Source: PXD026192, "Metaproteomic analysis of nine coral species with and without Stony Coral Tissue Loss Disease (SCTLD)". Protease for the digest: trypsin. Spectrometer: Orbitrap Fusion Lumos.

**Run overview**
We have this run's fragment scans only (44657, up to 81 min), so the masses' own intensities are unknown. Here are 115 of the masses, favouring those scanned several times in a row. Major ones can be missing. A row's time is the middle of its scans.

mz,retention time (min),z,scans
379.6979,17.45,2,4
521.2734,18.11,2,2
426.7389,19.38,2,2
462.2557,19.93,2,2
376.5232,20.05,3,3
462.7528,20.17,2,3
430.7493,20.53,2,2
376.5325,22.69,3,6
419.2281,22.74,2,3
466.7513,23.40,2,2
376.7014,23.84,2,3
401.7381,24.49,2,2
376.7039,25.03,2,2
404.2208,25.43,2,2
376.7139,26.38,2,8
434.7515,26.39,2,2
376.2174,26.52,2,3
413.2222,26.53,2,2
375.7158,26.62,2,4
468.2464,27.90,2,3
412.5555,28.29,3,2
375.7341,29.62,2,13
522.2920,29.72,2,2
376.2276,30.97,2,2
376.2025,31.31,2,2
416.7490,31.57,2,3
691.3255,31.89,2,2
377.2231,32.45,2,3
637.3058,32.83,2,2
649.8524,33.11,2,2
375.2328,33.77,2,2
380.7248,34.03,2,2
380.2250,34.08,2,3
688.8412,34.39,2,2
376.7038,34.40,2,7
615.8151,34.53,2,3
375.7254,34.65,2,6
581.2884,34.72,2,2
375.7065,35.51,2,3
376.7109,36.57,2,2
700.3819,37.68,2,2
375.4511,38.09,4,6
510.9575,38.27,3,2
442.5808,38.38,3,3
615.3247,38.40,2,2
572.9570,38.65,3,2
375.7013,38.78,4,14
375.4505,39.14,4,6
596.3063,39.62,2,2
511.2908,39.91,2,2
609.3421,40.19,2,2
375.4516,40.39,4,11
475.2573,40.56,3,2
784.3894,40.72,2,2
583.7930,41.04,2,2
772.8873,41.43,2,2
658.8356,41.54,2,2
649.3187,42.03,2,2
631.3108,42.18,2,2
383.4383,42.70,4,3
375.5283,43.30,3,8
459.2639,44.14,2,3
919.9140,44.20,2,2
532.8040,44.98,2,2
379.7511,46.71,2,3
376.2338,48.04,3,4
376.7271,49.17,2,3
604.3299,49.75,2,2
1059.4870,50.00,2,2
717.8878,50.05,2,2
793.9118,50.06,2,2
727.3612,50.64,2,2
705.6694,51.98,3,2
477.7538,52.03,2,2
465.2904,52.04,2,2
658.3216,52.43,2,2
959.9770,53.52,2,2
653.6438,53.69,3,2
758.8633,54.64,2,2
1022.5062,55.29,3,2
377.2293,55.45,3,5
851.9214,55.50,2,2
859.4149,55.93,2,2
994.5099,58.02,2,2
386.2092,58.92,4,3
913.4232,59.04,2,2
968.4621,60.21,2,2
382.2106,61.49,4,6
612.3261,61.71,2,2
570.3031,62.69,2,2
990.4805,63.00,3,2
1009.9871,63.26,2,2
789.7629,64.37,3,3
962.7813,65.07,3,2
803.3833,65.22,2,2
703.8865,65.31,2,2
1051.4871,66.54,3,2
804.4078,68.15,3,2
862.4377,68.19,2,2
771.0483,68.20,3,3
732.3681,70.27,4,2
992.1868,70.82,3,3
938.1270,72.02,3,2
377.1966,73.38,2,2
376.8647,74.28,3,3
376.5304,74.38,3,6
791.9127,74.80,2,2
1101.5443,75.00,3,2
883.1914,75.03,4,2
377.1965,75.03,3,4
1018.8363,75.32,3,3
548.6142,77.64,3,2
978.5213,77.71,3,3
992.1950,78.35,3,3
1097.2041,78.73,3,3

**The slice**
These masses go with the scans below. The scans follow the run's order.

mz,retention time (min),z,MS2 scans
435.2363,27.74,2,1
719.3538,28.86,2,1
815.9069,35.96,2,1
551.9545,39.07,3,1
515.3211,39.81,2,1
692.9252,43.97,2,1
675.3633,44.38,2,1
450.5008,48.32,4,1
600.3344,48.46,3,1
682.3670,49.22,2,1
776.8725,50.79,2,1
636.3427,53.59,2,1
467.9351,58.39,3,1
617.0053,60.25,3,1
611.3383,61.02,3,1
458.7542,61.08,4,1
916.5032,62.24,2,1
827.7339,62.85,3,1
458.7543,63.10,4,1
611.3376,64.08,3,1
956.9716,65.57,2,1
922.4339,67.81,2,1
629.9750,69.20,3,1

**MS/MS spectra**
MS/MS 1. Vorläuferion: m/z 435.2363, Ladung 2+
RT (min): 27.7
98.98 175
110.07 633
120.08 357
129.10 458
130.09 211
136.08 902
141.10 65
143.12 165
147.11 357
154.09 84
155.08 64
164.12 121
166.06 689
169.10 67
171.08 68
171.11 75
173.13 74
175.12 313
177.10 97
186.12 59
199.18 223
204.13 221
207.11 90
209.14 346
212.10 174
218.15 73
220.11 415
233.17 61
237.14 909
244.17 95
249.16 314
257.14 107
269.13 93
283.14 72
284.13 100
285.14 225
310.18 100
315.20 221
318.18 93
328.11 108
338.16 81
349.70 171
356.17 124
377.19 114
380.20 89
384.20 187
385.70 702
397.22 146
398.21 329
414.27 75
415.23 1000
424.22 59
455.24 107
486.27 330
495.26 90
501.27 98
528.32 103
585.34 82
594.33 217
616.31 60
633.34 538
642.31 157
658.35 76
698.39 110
Peak labels: 147.11 [y1]; 204.13 [y2]; 318.18 [y3]; 415.23 [y4]; 486.27 [y5]; 633.34 [y6]; 385.70 [y7^2]; 237.14 [b2]; 384.20 [b3]; 455.24 [b4]; 129.10 [y1-18]; 130.09 [y1-17]; 186.12 [y2-18]; 397.22 [y4-18]; 398.21 [y4-17]; 616.31 [y6-17]; 377.19 [y7-17^2]; 209.14 [a2]; 141.10 [int AP-28]; 169.10 [int AP]; 212.10 [int PN]; 257.14 [int HF-28]; 269.13 [int PNG]; 283.14 [int APN]; 285.14 [int HF]; 356.17 [int HFA]; 110.07 [imm H]; 120.08 [imm F]
Match: VHFAPNGK
Reliability: very high

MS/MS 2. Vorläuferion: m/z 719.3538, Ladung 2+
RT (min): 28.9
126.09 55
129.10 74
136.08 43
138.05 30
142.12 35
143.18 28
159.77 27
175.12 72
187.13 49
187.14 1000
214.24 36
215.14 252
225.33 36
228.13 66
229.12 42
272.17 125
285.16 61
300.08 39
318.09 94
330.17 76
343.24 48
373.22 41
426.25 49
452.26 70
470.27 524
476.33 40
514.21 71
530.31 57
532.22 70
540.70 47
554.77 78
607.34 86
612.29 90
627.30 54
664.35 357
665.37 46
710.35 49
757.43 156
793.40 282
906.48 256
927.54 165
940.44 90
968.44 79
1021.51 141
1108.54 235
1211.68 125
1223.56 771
Peak labels: no assignments
Match: no confident match

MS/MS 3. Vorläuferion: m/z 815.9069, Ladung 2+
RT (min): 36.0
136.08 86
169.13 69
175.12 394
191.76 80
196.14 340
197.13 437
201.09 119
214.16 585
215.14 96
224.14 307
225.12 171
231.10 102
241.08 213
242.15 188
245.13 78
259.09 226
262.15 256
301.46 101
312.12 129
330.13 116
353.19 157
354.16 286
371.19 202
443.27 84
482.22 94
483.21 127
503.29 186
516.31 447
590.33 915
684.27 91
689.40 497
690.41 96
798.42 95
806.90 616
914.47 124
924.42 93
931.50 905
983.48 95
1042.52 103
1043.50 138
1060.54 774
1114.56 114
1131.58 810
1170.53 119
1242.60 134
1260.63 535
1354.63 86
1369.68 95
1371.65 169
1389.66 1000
Peak labels: 175.12 [y1]; 262.15 [y2]; 503.29 [y4]; 590.33 [y5]; 689.40 [y6]; 931.50 [y8]; 1060.54 [y9]; 1131.58 [y10]; 1260.63 [y11]; 1389.66 [y12]; 242.15 [b2]; 371.19 [b3]; 914.47 [y8-17]; 1042.52 [y9-18]; 1043.50 [y9-17]; 1114.56 [y10-17]; 1242.60 [y11-18]; 1371.65 [y12-18]; 224.14 [b2-18]; 225.12 [b2-17]; 353.19 [b3-18]; 354.16 [b3-17]; 482.22 [b4-18]; 483.21 [b4-17]; 924.42 [b8-18]; 214.16 [a2]; 806.90 [precursor-18^2]; 201.09 [int EA]; 231.10 [int EE-28]; 241.08 [int EE-18]; 259.09 [int EE]; 312.12 [int EEA-18]; 330.13 [int EEA]
Match: QLEEAENQVSQLSR
Reliability: very high

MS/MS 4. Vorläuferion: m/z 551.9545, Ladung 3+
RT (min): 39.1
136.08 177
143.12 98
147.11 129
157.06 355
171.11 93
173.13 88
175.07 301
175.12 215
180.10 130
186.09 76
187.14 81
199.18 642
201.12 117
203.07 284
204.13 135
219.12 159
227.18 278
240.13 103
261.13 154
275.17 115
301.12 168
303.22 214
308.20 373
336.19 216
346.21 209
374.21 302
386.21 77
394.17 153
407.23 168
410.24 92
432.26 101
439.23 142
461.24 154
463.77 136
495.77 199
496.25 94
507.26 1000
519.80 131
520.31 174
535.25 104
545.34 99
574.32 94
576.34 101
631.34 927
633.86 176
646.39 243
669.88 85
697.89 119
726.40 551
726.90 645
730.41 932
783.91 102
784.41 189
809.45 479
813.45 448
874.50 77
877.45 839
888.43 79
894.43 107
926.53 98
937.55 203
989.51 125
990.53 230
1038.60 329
Peak labels: 175.12 [y1]; 303.22 [y2]; 432.26 [y3]; 545.34 [y4]; 646.39 [y5]; 809.45 [y6]; 937.55 [y7]; 1038.60 [y8]; 519.80 [y8^2]; 576.34 [y9^2]; 633.86 [y10^2]; 697.89 [y12^2]; 726.40 [y13^2]; 783.91 [y14^2]; 203.07 [b2]; 175.07 [a2]; 186.09 [int GGA]; 301.12 [int DGGA]; 136.08 [imm Y]; 726.90 [y13^2 iso1]; 784.41 [y14^2 iso1]
Match: SDGGADITKYTIEKR
Reliability: very high

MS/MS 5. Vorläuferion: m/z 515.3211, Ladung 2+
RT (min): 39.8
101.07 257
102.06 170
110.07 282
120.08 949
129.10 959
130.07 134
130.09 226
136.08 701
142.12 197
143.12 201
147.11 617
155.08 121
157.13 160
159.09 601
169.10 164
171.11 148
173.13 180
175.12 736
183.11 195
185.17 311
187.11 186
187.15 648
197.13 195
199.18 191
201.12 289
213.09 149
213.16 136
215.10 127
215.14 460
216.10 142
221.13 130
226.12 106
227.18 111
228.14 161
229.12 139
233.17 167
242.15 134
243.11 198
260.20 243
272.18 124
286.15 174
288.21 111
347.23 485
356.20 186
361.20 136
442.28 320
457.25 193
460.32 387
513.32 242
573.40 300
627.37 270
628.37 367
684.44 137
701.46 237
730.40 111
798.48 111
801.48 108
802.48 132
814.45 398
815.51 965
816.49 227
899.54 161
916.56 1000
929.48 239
Peak labels: 147.11 [y1]; 260.20 [y2]; 347.23 [y3]; 460.32 [y4]; 573.40 [y5]; 701.46 [y6]; 815.51 [y7]; 916.56 [y8]; 215.14 [b2]; 457.25 [b4]; 129.10 [y1-18]; 130.09 [y1-17]; 684.44 [y6-17]; 798.48 [y7-17]; 899.54 [y8-17]; 197.13 [b2-18]; 187.15 [a2]; 356.20 [int NQL]; 101.07 [imm Q]
Match: ITNQLLSLK
Reliability: very high

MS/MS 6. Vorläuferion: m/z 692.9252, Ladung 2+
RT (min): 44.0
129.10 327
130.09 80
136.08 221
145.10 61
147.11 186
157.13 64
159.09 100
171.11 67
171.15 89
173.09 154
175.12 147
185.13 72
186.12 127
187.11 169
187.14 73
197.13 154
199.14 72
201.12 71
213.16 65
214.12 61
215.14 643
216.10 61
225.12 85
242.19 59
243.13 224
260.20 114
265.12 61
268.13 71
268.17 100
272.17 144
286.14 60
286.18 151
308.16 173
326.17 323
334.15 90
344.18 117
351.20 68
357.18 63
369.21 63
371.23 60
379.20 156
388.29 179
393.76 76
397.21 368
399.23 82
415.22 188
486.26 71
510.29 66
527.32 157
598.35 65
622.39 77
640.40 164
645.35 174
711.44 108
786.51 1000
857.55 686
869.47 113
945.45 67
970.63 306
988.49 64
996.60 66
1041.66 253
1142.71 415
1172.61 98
Peak labels: 147.11 [y1]; 260.20 [y2]; 388.29 [y3]; 786.51 [y7]; 393.76 [y7^2]; 857.55 [y8]; 970.63 [y9]; 1041.66 [y10]; 1142.71 [y11]; 243.13 [b2]; 344.18 [b3]; 415.22 [b4]; 129.10 [y1-18]; 130.09 [y1-17]; 242.19 [y2-18]; 225.12 [b2-18]; 326.17 [b3-18]; 397.21 [b4-18]; 510.29 [b5-18]; 215.14 [a2]; 145.10 [int TA-28]; 157.13 [int AL-28]; 173.09 [int TA]; 185.13 [int AL]; 268.13 [int PST-18]; 268.17 [int ITA-18]; 286.14 [int PST]; 286.18 [int ITA]; 357.18 [int APST]; 369.21 [int LAPS]; 399.23 [int PSTI]; 527.32 [int PSTIK]; 640.40 [int PSTIKI]
Match: EITALAPSTIKIK
Reliability: low
Other possibilities: EITALAPSTLKIK (low)
The I/L forms fit the peaks equally well.

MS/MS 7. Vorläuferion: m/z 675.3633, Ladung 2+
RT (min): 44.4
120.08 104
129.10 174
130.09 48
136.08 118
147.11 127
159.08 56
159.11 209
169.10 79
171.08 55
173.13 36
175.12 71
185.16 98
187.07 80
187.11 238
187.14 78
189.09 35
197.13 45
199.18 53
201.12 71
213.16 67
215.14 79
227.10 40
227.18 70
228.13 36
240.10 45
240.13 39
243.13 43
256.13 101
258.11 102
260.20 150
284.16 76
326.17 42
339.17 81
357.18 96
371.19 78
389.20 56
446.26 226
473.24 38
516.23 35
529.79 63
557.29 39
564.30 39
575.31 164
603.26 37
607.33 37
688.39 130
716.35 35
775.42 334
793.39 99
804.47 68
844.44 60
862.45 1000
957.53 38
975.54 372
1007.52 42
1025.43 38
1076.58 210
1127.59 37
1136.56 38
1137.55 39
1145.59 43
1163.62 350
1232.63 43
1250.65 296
Peak labels: 147.11 [y1]; 260.20 [y2]; 446.26 [y4]; 688.39 [y6]; 862.45 [y8]; 975.54 [y9]; 1076.58 [y10]; 1163.62 [y11]; 1250.65 [y12]; 187.11 [b2]; 575.31 [b6]; 775.42 [b8]; 129.10 [y1-18]; 130.09 [y1-17]; 844.44 [y8-18]; 957.53 [y9-18]; 529.79 [y10-18^2]; 1232.63 [y12-18]; 169.10 [b2-18]; 256.13 [b3-18]; 357.18 [b4-18]; 557.29 [b6-18]; 159.11 [a2]; 159.08 [int EG-28]; 171.08 [int ST-18]; 173.13 [int LS-28]; 187.07 [int EG]; 187.14 [int TL-28]; 189.09 [int ST]; 197.13 [int TL-18]; 201.12 [int LS]; 215.14 [int TL]; 243.13 [int LE]; 389.20 [int SSTL]
Match: VSSTLSSLEGELK
Reliability: very high

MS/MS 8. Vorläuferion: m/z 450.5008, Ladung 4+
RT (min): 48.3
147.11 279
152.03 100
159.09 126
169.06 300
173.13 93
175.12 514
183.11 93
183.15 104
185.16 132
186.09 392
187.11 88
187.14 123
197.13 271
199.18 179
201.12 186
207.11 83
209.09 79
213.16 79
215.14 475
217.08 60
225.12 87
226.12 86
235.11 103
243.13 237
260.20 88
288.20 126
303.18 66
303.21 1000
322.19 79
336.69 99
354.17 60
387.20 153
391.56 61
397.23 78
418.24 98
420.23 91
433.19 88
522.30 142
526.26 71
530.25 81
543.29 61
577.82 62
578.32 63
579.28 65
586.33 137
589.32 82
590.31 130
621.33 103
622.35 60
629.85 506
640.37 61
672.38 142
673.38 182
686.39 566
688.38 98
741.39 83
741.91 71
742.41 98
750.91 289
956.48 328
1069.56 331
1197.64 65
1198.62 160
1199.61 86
Peak labels: 175.12 [y1]; 303.21 [y2]; 418.24 [y3]; 522.30 [y8^2]; 586.33 [y9^2]; 629.85 [y10^2]; 420.23 [y10^3]; 686.39 [y11^2]; 750.91 [y12^2]; 186.09 [b2]; 577.82 [y9-17^2]; 621.33 [y10-17^2]; 741.91 [y12-18^2]; 169.06 [b2-17]; 173.13 [int LS-28]; 183.11 [int LS-18]; 201.12 [int LS]; 215.14 [int LE-28]; 225.12 [int LE-18]; 243.13 [int LE]; 578.32 [y9-17^2 iso1]; 742.41 [y12-18^2 iso1]
Match: GQLELSQVRQEIDKR
Reliability: very high

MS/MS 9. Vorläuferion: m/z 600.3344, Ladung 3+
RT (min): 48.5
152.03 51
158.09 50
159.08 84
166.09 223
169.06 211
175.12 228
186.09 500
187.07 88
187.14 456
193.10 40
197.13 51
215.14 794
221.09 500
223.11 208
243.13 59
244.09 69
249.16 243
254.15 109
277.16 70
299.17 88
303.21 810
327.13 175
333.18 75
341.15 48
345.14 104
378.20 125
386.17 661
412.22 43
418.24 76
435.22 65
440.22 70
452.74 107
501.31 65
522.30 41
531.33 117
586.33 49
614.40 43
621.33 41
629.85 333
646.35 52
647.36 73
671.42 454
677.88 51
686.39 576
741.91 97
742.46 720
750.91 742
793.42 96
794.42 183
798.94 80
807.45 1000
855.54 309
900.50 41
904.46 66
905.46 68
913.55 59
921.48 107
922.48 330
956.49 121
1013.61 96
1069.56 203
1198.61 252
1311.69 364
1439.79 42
The same neutral mass as scan 8, at another charge and at about the same time. Shared peaks include scan 8's y1, y2, y3, y8^2, y9^2, y10^2, y11^2 and y12^2.
Peak labels: 175.12 [y1]; 303.21 [y2]; 418.24 [y3]; 531.33 [y4]; 522.30 [y8^2]; 586.33 [y9^2]; 629.85 [y10^2]; 686.39 [y11^2]; 750.91 [y12^2]; 807.45 [y13^2]; 186.09 [b2]; 299.17 [b3]; 621.33 [y10-17^2]; 677.88 [y11-17^2]; 741.91 [y12-18^2]; 798.94 [y13-17^2]; 169.06 [b2-17]; 158.09 [a2]
Match: GQLELSQVRQEIDKR
Reliability: very high

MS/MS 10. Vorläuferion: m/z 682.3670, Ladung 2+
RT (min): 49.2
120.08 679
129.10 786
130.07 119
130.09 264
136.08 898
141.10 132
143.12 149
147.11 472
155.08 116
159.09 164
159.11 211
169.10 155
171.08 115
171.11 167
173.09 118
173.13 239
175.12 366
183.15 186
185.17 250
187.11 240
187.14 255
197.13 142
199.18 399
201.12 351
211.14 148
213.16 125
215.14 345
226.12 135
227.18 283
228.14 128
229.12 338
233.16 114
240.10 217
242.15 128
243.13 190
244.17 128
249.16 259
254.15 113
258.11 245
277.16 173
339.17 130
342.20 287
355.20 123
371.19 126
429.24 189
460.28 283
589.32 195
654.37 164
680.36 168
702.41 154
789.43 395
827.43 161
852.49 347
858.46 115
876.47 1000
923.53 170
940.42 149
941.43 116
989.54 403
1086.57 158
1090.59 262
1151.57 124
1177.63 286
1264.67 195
Against scan 7, this peptide measures about 14.01 Da heavier. Recurring here: scan 7's b2 and y1. Shifted by that mass: scan 7's y4 to 460.28, y6 to 702.41, y8 to 876.47, y9 to 989.54, y10 to 1090.59.
Peak labels: 147.11 [y1]; 460.28 [y4]; 589.32 [y5]; 702.41 [y6]; 789.43 [y7]; 876.47 [y8]; 989.54 [y9]; 1090.59 [y10]; 1177.63 [y11]; 1264.67 [y12]; 187.11 [b2]; 129.10 [y1-18]; 130.09 [y1-17]; 858.46 [y8-18]; 169.10 [b2-18]; 159.11 [a2]
Match: VSSTLSSLEGE(+14.02)LK
Reliability: high

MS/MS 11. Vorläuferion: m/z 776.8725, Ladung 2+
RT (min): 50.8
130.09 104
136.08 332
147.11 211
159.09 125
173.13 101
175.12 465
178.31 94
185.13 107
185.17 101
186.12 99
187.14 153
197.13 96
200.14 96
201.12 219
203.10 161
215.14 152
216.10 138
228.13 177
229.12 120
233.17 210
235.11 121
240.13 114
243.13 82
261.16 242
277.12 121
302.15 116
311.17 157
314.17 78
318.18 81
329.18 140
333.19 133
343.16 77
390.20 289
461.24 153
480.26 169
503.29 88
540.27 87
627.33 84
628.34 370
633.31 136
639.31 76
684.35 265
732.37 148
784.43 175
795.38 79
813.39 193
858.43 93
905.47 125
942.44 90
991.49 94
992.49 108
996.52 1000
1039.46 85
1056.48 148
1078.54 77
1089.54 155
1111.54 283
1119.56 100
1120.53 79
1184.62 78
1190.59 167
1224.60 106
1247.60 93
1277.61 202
Peak labels: 147.11 [y1]; 633.31 [y5]; 732.37 [y6]; 1089.54 [y9]; 1190.59 [y10]; 639.31 [y11^2]; 1277.61 [b11]; 130.09 [y1-17]
Match: QFSTDELVEEVEK
Reliability: high

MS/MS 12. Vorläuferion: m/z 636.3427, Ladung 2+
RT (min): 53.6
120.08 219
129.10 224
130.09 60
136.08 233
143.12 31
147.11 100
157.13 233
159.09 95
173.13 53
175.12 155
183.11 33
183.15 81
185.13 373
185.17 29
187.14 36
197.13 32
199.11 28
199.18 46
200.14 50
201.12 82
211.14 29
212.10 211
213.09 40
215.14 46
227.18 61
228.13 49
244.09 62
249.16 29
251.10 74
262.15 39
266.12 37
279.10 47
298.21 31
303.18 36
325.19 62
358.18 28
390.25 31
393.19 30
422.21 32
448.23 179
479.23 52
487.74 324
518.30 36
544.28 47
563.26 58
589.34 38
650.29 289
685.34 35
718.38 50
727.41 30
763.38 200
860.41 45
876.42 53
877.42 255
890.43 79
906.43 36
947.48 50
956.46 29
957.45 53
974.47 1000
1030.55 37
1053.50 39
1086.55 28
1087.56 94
Peak labels: 175.12 [y1]; 262.15 [y2]; 448.23 [y3]; 563.26 [y4]; 650.29 [y5]; 763.38 [y6]; 877.42 [y7]; 974.47 [y8]; 487.74 [y8^2]; 1087.56 [y9]; 544.28 [y9^2]; 185.13 [b2]; 298.21 [b3]; 956.46 [y8-18]; 957.45 [y8-17]; 479.23 [y8-17^2]; 157.13 [a2]; 173.13 [int IS-28]; 183.11 [int IS-18]; 183.15 [int LP-28]; 199.18 [int LL-28]; 200.14 [int NI-28]; 201.12 [int IS]; 211.14 [int LP]; 212.10 [int PN]; 227.18 [int LL]; 228.13 [int NI]; 325.19 [int LPN]; 159.09 [imm W]
Match: ALLPNISDWSR
Reliability: very high
Probably mixed in: HQGVM(+15.99)VGM(+15.99)GQKDSYVGDEAQSKR, 4+, precursor 635.55. Ions: 266.12 [b2]; 390.25 [y3]; 422.21 [b4]; 518.30 [y4]; 589.34 [y5]; 890.43 [y8]

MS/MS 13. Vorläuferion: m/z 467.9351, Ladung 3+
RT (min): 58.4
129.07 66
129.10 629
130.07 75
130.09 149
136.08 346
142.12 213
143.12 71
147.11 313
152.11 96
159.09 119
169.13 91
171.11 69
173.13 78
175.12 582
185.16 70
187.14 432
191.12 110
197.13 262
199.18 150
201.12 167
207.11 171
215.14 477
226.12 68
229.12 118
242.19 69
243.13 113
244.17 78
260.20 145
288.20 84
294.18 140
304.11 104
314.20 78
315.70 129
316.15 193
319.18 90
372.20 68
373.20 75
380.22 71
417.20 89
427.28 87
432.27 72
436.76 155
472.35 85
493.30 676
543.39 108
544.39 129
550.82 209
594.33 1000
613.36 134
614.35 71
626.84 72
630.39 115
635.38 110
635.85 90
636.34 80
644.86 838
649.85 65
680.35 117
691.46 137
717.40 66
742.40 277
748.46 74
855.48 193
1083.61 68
Peak labels: 175.12 [y1]; 630.39 [y4]; 315.70 [y4^2]; 380.22 [y5^2]; 436.76 [y6^2]; 493.30 [y7^2]; 550.82 [y8^2]; 594.33 [y9^2]; 644.86 [y10^2]; 215.14 [b2]; 417.20 [b4]; 614.35 [b10^2]; 314.20 [y2-17]; 427.28 [y3-17]; 613.36 [y4-17]; 742.40 [y5-17]; 855.48 [y6-17]; 1083.61 [y8-17]; 635.85 [y10-18^2]; 636.34 [y10-17^2]; 197.13 [b2-18]; 187.14 [a2]; 201.12 [int DL-28]; 229.12 [int DL]; 243.13 [int LE]; 304.11 [int TSD]; 316.15 [int SDL]; 159.09 [imm W]
Match: LTSDLLEWIRR
Reliability: very high

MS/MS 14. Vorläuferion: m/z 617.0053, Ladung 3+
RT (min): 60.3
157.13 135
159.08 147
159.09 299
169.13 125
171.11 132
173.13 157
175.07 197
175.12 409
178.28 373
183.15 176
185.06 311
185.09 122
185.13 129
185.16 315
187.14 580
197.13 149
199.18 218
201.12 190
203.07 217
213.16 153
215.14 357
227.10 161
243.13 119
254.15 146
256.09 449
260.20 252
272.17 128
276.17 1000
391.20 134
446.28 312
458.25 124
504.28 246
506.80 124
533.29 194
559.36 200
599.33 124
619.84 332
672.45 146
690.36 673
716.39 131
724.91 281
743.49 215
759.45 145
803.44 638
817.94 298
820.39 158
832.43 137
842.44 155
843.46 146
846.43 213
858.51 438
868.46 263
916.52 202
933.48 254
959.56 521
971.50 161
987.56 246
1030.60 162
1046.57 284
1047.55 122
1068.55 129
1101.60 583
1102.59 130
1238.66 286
Peak labels: 175.12 [y1]; 276.17 [y2]; 391.20 [y3]; 504.28 [y4]; 690.36 [y5]; 803.44 [y6]; 916.52 [y7]; 987.56 [y8]; 1101.60 [y9]; 1238.66 [y10]; 619.84 [y10^2]; 724.91 [y12^2]; 817.94 [y14^2]; 868.46 [y15^2]; 215.14 [b2]; 933.48 [b9]; 1046.57 [b10]; 716.39 [y12-17^2]; 197.13 [b2-18]; 254.15 [b3-18]; 458.25 [b9-18^2]; 187.14 [a2]; 157.13 [int AI-28]; 159.08 [int TG]; 185.13 [int AI]; 227.10 [int EP]; 533.29 [int PLHNA]; 159.09 [imm W]
Match: LTGEPLHNAIIWLDTR
Reliability: very high

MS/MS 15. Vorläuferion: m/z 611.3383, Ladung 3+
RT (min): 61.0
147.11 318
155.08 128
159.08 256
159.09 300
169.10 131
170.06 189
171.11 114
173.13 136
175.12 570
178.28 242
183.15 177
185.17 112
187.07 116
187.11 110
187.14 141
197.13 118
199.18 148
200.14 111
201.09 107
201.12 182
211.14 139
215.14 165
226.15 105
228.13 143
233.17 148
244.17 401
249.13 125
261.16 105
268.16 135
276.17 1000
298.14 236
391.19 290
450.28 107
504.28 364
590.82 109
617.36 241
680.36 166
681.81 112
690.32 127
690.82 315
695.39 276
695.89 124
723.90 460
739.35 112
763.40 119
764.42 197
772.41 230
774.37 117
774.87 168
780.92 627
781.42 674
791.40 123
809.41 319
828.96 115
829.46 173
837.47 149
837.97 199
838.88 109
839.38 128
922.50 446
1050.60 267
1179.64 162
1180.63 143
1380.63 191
Peak labels: 175.12 [y1]; 450.28 [y3]; 809.41 [y6]; 922.50 [y7]; 1050.60 [y8]; 1179.64 [y9]; 695.39 [y11^2]; 723.90 [y12^2]; 780.92 [y13^2]; 837.47 [y14^2]; 159.08 [b2]; 772.41 [y13-17^2]; 828.96 [y14-17^2]; 244.17 [a3]; 268.16 [int GPI]; 781.42 [y13^2 iso1]; 829.46 [y14-17^2 iso1]; 837.97 [y14^2 iso1]
Match: SAINGPIEKLETEFKR
Reliability: very high

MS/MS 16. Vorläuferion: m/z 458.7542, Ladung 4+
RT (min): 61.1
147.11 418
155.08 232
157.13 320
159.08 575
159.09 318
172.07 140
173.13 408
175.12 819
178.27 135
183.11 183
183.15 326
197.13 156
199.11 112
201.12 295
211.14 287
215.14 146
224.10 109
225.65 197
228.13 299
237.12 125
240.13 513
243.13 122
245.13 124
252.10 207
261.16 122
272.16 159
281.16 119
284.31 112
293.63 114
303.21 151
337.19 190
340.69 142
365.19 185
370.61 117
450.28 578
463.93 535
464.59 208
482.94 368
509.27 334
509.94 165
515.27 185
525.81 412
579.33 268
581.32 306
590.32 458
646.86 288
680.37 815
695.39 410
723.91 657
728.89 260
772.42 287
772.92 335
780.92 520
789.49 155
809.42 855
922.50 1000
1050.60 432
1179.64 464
The same neutral mass as scan 15, at another charge and at about the same time. Shared peaks include that scan's y3, y6, y7, y8, y9, y11^2, y12^2 and y13^2.
Peak labels: 175.12 [y1]; 303.21 [y2]; 450.28 [y3]; 225.65 [y3^2]; 579.33 [y4]; 680.37 [y5]; 340.69 [y5^2]; 809.42 [y6]; 922.50 [y7]; 1050.60 [y8]; 525.81 [y8^2]; 1179.64 [y9]; 590.32 [y9^2]; 646.86 [y10^2]; 695.39 [y11^2]; 463.93 [y11^3]; 723.91 [y12^2]; 482.94 [y12^3]; 780.92 [y13^2]; 159.08 [b2]; 272.16 [b3]; 281.16 [y4-18^2]; 581.32 [y9-18^2]; 772.42 [y13-17^2]; 155.08 [int GP]; 172.07 [int NG]; 183.15 [int PI-28]; 211.14 [int PI]; 215.14 [int IE-28]; 228.13 [int IN]; 243.13 [int IE]; 772.92 [y13-17^2 iso1]
Match: SAINGPIEKLETEFKR
Reliability: very high

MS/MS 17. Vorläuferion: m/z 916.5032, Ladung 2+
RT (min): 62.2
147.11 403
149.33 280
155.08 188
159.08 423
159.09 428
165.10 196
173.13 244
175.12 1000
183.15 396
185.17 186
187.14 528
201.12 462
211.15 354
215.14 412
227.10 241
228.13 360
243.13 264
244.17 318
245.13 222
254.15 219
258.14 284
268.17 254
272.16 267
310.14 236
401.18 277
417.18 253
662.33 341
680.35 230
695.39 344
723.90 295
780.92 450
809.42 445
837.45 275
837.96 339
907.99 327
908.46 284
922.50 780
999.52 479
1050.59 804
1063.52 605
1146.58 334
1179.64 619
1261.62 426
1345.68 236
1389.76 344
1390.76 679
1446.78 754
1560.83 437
The same neutral mass as scan 15, at another charge. Recurring here: scan 15's y6, y7, y8, y9, y11^2, y12^2, y13^2 and y14^2.
Peak labels: 175.12 [y1]; 809.42 [y6]; 922.50 [y7]; 1050.59 [y8]; 1179.64 [y9]; 1389.76 [y11]; 695.39 [y11^2]; 1446.78 [y12]; 723.90 [y12^2]; 1560.83 [y13]; 780.92 [y13^2]; 837.45 [y14^2]; 159.08 [b2]; 272.16 [b3]; 254.15 [b3-18]; 244.17 [a3]; 907.99 [precursor-17^2]; 155.08 [int GP]; 183.15 [int PI-28]; 211.15 [int PI]; 215.14 [int IE-28]; 228.13 [int IN]; 243.13 [int IE]; 258.14 [int EK]; 268.17 [int GPI]; 837.96 [y14^2 iso1]
Match: SAINGPIEKLETEFKR
Reliability: very high

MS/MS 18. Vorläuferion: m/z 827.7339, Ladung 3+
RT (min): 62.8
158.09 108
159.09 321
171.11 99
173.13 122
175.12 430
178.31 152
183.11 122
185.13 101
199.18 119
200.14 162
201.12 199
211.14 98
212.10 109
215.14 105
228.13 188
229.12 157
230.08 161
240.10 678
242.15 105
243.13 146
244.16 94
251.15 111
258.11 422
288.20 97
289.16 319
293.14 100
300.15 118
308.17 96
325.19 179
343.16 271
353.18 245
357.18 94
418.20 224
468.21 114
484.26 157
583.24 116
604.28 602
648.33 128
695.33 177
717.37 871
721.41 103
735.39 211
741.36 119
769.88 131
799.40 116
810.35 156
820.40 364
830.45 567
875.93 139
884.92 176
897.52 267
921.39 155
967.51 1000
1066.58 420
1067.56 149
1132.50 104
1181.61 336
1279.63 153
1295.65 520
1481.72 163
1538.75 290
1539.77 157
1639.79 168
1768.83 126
Peak labels: 175.12 [y1]; 289.16 [y2]; 418.20 [y3]; 604.28 [y4]; 717.37 [y5]; 830.45 [y6]; 967.51 [y7]; 484.26 [y7^2]; 1066.58 [y8]; 1181.61 [y9]; 1295.65 [y10]; 648.33 [y10^2]; 1481.72 [y11]; 741.36 [y11^2]; 1538.75 [y12]; 769.88 [y12^2]; 1639.79 [y13]; 820.40 [y13^2]; 1768.83 [y14]; 884.92 [y14^2]; 258.11 [b2]; 158.09 [y1-17]; 875.93 [y14-18^2]; 240.10 [b2-18]; 353.18 [b3-18]; 468.21 [b4-18]; 583.24 [b5-17]; 695.33 [b6-18]; 200.14 [int NL-28]; 201.12 [int LD-28]; 215.14 [int LE-28]; 228.13 [int NL]; 229.12 [int LD]; 230.08 [int DN]; 242.15 [int QL]; 243.13 [int LE]; 251.15 [int HI]; 343.16 [int LDN]; 357.18 [int QLD]; 159.09 [imm W]
Match: EQLDNLETGWNDVHILWENR
Reliability: very high

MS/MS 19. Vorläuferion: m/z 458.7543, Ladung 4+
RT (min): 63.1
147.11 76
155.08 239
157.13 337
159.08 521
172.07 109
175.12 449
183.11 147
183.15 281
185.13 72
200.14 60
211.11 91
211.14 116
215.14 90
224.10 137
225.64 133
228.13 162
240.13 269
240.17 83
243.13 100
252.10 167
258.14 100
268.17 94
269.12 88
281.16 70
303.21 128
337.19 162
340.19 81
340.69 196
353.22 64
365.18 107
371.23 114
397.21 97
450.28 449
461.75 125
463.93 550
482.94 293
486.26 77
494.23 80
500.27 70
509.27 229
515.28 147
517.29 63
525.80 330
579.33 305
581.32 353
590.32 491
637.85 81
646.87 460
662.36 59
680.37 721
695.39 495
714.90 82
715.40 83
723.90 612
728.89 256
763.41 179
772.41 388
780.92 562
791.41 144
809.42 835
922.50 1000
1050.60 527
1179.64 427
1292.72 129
The same precursor as scan 16, but 2 min later. Recurring here: scan 16's y9, y9^2, y10^2, y11^2, y11^3, y12^2, y12^3 and y13^2.
Peak labels: 175.12 [y1]; 303.21 [y2]; 450.28 [y3]; 225.64 [y3^2]; 579.33 [y4]; 680.37 [y5]; 340.69 [y5^2]; 809.42 [y6]; 922.50 [y7]; 461.75 [y7^2]; 1050.60 [y8]; 525.80 [y8^2]; 1179.64 [y9]; 590.32 [y9^2]; 1292.72 [y10]; 646.87 [y10^2]; 695.39 [y11^2]; 463.93 [y11^3]; 723.90 [y12^2]; 482.94 [y12^3]; 780.92 [y13^2]; 159.08 [b2]; 281.16 [y4-18^2]; 662.36 [y5-18]; 791.41 [y6-18]; 517.29 [y8-17^2]; 581.32 [y9-18^2]; 714.90 [y12-18^2]; 715.40 [y12-17^2]; 772.41 [y13-17^2]; 155.08 [int GP]; 157.13 [int AI-28]; 172.07 [int NG]; 183.15 [int PI-28]; 185.13 [int AI]; 200.14 [int IN-28]; 211.14 [int PI]; 215.14 [int IE-28]; 228.13 [int IN]; 240.13 [int EK-18]; 243.13 [int IE]; 258.14 [int EK]; 268.17 [int GPI]; 269.12 [int NGP]; 340.19 [int PIE]; 353.22 [int IEK-18]; 371.23 [int IEK]; 397.21 [int GPIE]; 500.27 [int EKLE]
Match: SAINGPIEKLETEFKR
Reliability: very high

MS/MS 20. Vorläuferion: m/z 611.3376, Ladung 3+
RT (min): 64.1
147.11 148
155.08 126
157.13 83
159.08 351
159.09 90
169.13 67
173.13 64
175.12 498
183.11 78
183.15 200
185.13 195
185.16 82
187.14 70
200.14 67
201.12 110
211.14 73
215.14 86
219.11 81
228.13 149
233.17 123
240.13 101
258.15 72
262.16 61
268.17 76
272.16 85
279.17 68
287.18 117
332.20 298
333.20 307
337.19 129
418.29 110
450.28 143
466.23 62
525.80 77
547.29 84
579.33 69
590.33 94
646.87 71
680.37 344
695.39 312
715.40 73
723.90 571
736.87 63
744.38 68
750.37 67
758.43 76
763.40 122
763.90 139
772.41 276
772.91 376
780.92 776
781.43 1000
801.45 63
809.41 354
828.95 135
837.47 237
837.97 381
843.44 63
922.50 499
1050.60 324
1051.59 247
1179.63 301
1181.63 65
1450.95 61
The same neutral mass as scan 17, in a different charge state, but 2 min later. The peaks in common include scan 17's y6, y7, y8, y9, y11^2, y12^2, y13^2 and y14^2.
Peak labels: 175.12 [y1]; 450.28 [y3]; 579.33 [y4]; 680.37 [y5]; 809.41 [y6]; 922.50 [y7]; 1050.60 [y8]; 525.80 [y8^2]; 1179.63 [y9]; 590.33 [y9^2]; 646.87 [y10^2]; 695.39 [y11^2]; 723.90 [y12^2]; 780.92 [y13^2]; 837.47 [y14^2]; 159.08 [b2]; 272.16 [b3]; 772.41 [y13-17^2]; 828.95 [y14-17^2]; 155.08 [int GP]; 157.13 [int AI-28]; 183.15 [int PI-28]; 185.13 [int AI]; 200.14 [int IN-28]; 211.14 [int PI]; 228.13 [int IN]; 240.13 [int EK-18]; 258.15 [int EK]; 268.17 [int GPI]; 772.91 [y13-17^2 iso1]; 781.43 [y13^2 iso1]; 837.97 [y14^2 iso1]
Match: SAINGPIEKLETEFKR
Reliability: very high

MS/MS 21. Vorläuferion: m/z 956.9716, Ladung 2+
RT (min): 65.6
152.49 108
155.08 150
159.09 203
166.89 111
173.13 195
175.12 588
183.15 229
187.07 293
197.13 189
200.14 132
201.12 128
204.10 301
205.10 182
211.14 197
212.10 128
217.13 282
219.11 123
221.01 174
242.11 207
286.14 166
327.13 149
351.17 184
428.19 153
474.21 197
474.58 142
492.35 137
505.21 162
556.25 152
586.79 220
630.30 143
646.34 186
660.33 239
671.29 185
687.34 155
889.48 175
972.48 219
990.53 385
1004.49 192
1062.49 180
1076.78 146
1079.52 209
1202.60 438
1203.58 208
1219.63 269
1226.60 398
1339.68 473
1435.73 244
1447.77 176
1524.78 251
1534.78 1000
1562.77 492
Peak labels: 204.10 [y2]; 351.17 [y3]; 1079.52 [y9]; 1226.60 [y10]; 1339.68 [y11]; 1524.78 [y13]; 242.11 [b3]; 687.34 [b7]; 990.53 [b9]; 1202.60 [b11]; 1562.77 [b14]; 187.07 [y2-17]; 1062.49 [y9-17]; 428.19 [b5-18]; 556.25 [b6-18]; 1534.78 [a14]; 327.13 [int PDN]
Match: SGPFGQIFRPDNFVFGQ
Reliability: low
Other possibilities: SGPFGQLFRPDNFVFGQ (low)
The I/L forms fit the peaks equally well.

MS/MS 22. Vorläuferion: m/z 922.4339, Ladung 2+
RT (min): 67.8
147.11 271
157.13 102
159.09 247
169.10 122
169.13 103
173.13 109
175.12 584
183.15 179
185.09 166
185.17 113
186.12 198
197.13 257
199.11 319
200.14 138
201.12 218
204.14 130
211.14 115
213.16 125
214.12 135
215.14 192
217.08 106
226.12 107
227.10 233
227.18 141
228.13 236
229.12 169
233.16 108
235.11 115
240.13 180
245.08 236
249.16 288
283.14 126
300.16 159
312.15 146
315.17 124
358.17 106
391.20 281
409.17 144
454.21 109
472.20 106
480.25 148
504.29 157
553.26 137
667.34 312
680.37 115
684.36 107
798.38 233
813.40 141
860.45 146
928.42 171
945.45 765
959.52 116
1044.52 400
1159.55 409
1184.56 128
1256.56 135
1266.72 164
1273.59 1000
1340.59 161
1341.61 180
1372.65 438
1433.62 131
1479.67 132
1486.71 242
Peak labels: 175.12 [y1]; 391.20 [y3]; 504.29 [y4]; 667.34 [y5]; 798.38 [y6]; 945.45 [y7]; 1044.52 [y8]; 1159.55 [y9]; 1273.59 [y10]; 1372.65 [y11]; 1486.71 [y12]; 245.08 [b2]; 358.17 [b3]; 472.20 [b4]; 1340.59 [b11]; 928.42 [y7-17]; 1256.56 [y10-17]; 553.26 [b5-18]; 217.08 [a2]; 173.13 [int LS-28]; 186.12 [int NV-28]; 200.14 [int LN-28]; 201.12 [int LS]; 214.12 [int NV]; 228.13 [int LN]; 229.12 [int DL]
Match: EDLNVNDVFMYLSER
Reliability: very high

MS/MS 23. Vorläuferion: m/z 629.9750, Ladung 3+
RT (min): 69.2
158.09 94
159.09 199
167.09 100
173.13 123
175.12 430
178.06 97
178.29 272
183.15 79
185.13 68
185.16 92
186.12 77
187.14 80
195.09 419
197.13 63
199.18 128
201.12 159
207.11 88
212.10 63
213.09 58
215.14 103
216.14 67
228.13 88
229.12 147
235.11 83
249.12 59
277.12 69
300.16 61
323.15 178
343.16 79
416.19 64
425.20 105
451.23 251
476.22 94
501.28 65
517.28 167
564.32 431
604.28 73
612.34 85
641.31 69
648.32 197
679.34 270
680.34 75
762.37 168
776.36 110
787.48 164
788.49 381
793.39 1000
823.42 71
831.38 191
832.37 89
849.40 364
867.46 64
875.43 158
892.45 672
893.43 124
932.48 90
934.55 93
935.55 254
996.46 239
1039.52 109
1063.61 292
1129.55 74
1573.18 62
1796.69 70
Peak labels: 175.12 [y1]; 451.23 [y3]; 564.32 [y4]; 679.34 [y5]; 793.39 [y6]; 892.45 [y7]; 1039.52 [y8]; 186.12 [b2]; 517.28 [b5]; 648.32 [b6]; 762.37 [b7]; 849.40 [b8]; 425.20 [b8^2]; 996.46 [b9]; 158.09 [y1-17]; 776.36 [y6-17]; 875.43 [y7-17]; 831.38 [b8-18]; 832.37 [b8-17]; 416.19 [b8-18^2]; 173.13 [int SI-28]; 201.12 [int SI]; 207.11 [int SF-28]; 229.12 [int DL]; 235.11 [int SF]; 249.12 [int FE-28]; 277.12 [int FE]; 343.16 [int NDL]
Match: KGMSIMNSFVNDLFER
Reliability: very high

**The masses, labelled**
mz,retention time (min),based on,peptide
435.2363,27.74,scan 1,VHFAPNGK
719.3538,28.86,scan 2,not assigned
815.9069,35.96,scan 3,QLEEAENQVSQLSR
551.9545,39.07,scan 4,SDGGADITKYTIEKR
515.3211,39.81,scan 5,ITNQLLSLK
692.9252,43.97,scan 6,EITALAPSTIKIK (I or L uncertain)
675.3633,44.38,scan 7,VSSTLSSLEGELK
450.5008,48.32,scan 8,GQLELSQVRQEIDKR
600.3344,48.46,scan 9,GQLELSQVRQEIDKR
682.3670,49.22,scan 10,VSSTLSSLEGE(+14.02)LK
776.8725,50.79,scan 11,QFSTDELVEEVEK
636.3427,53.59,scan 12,ALLPNISDWSR
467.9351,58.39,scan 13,LTSDLLEWIRR
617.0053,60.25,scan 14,LTGEPLHNAIIWLDTR
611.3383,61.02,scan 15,SAINGPIEKLETEFKR
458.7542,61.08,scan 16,SAINGPIEKLETEFKR
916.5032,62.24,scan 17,SAINGPIEKLETEFKR
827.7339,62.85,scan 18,EQLDNLETGWNDVHILWENR
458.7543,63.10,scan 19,SAINGPIEKLETEFKR
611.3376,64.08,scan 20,SAINGPIEKLETEFKR
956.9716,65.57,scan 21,SGPFGQIFRPDNFVFGQ (I or L uncertain)
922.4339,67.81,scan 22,EDLNVNDVFMYLSER
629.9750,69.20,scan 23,KGMSIMNSFVNDLFER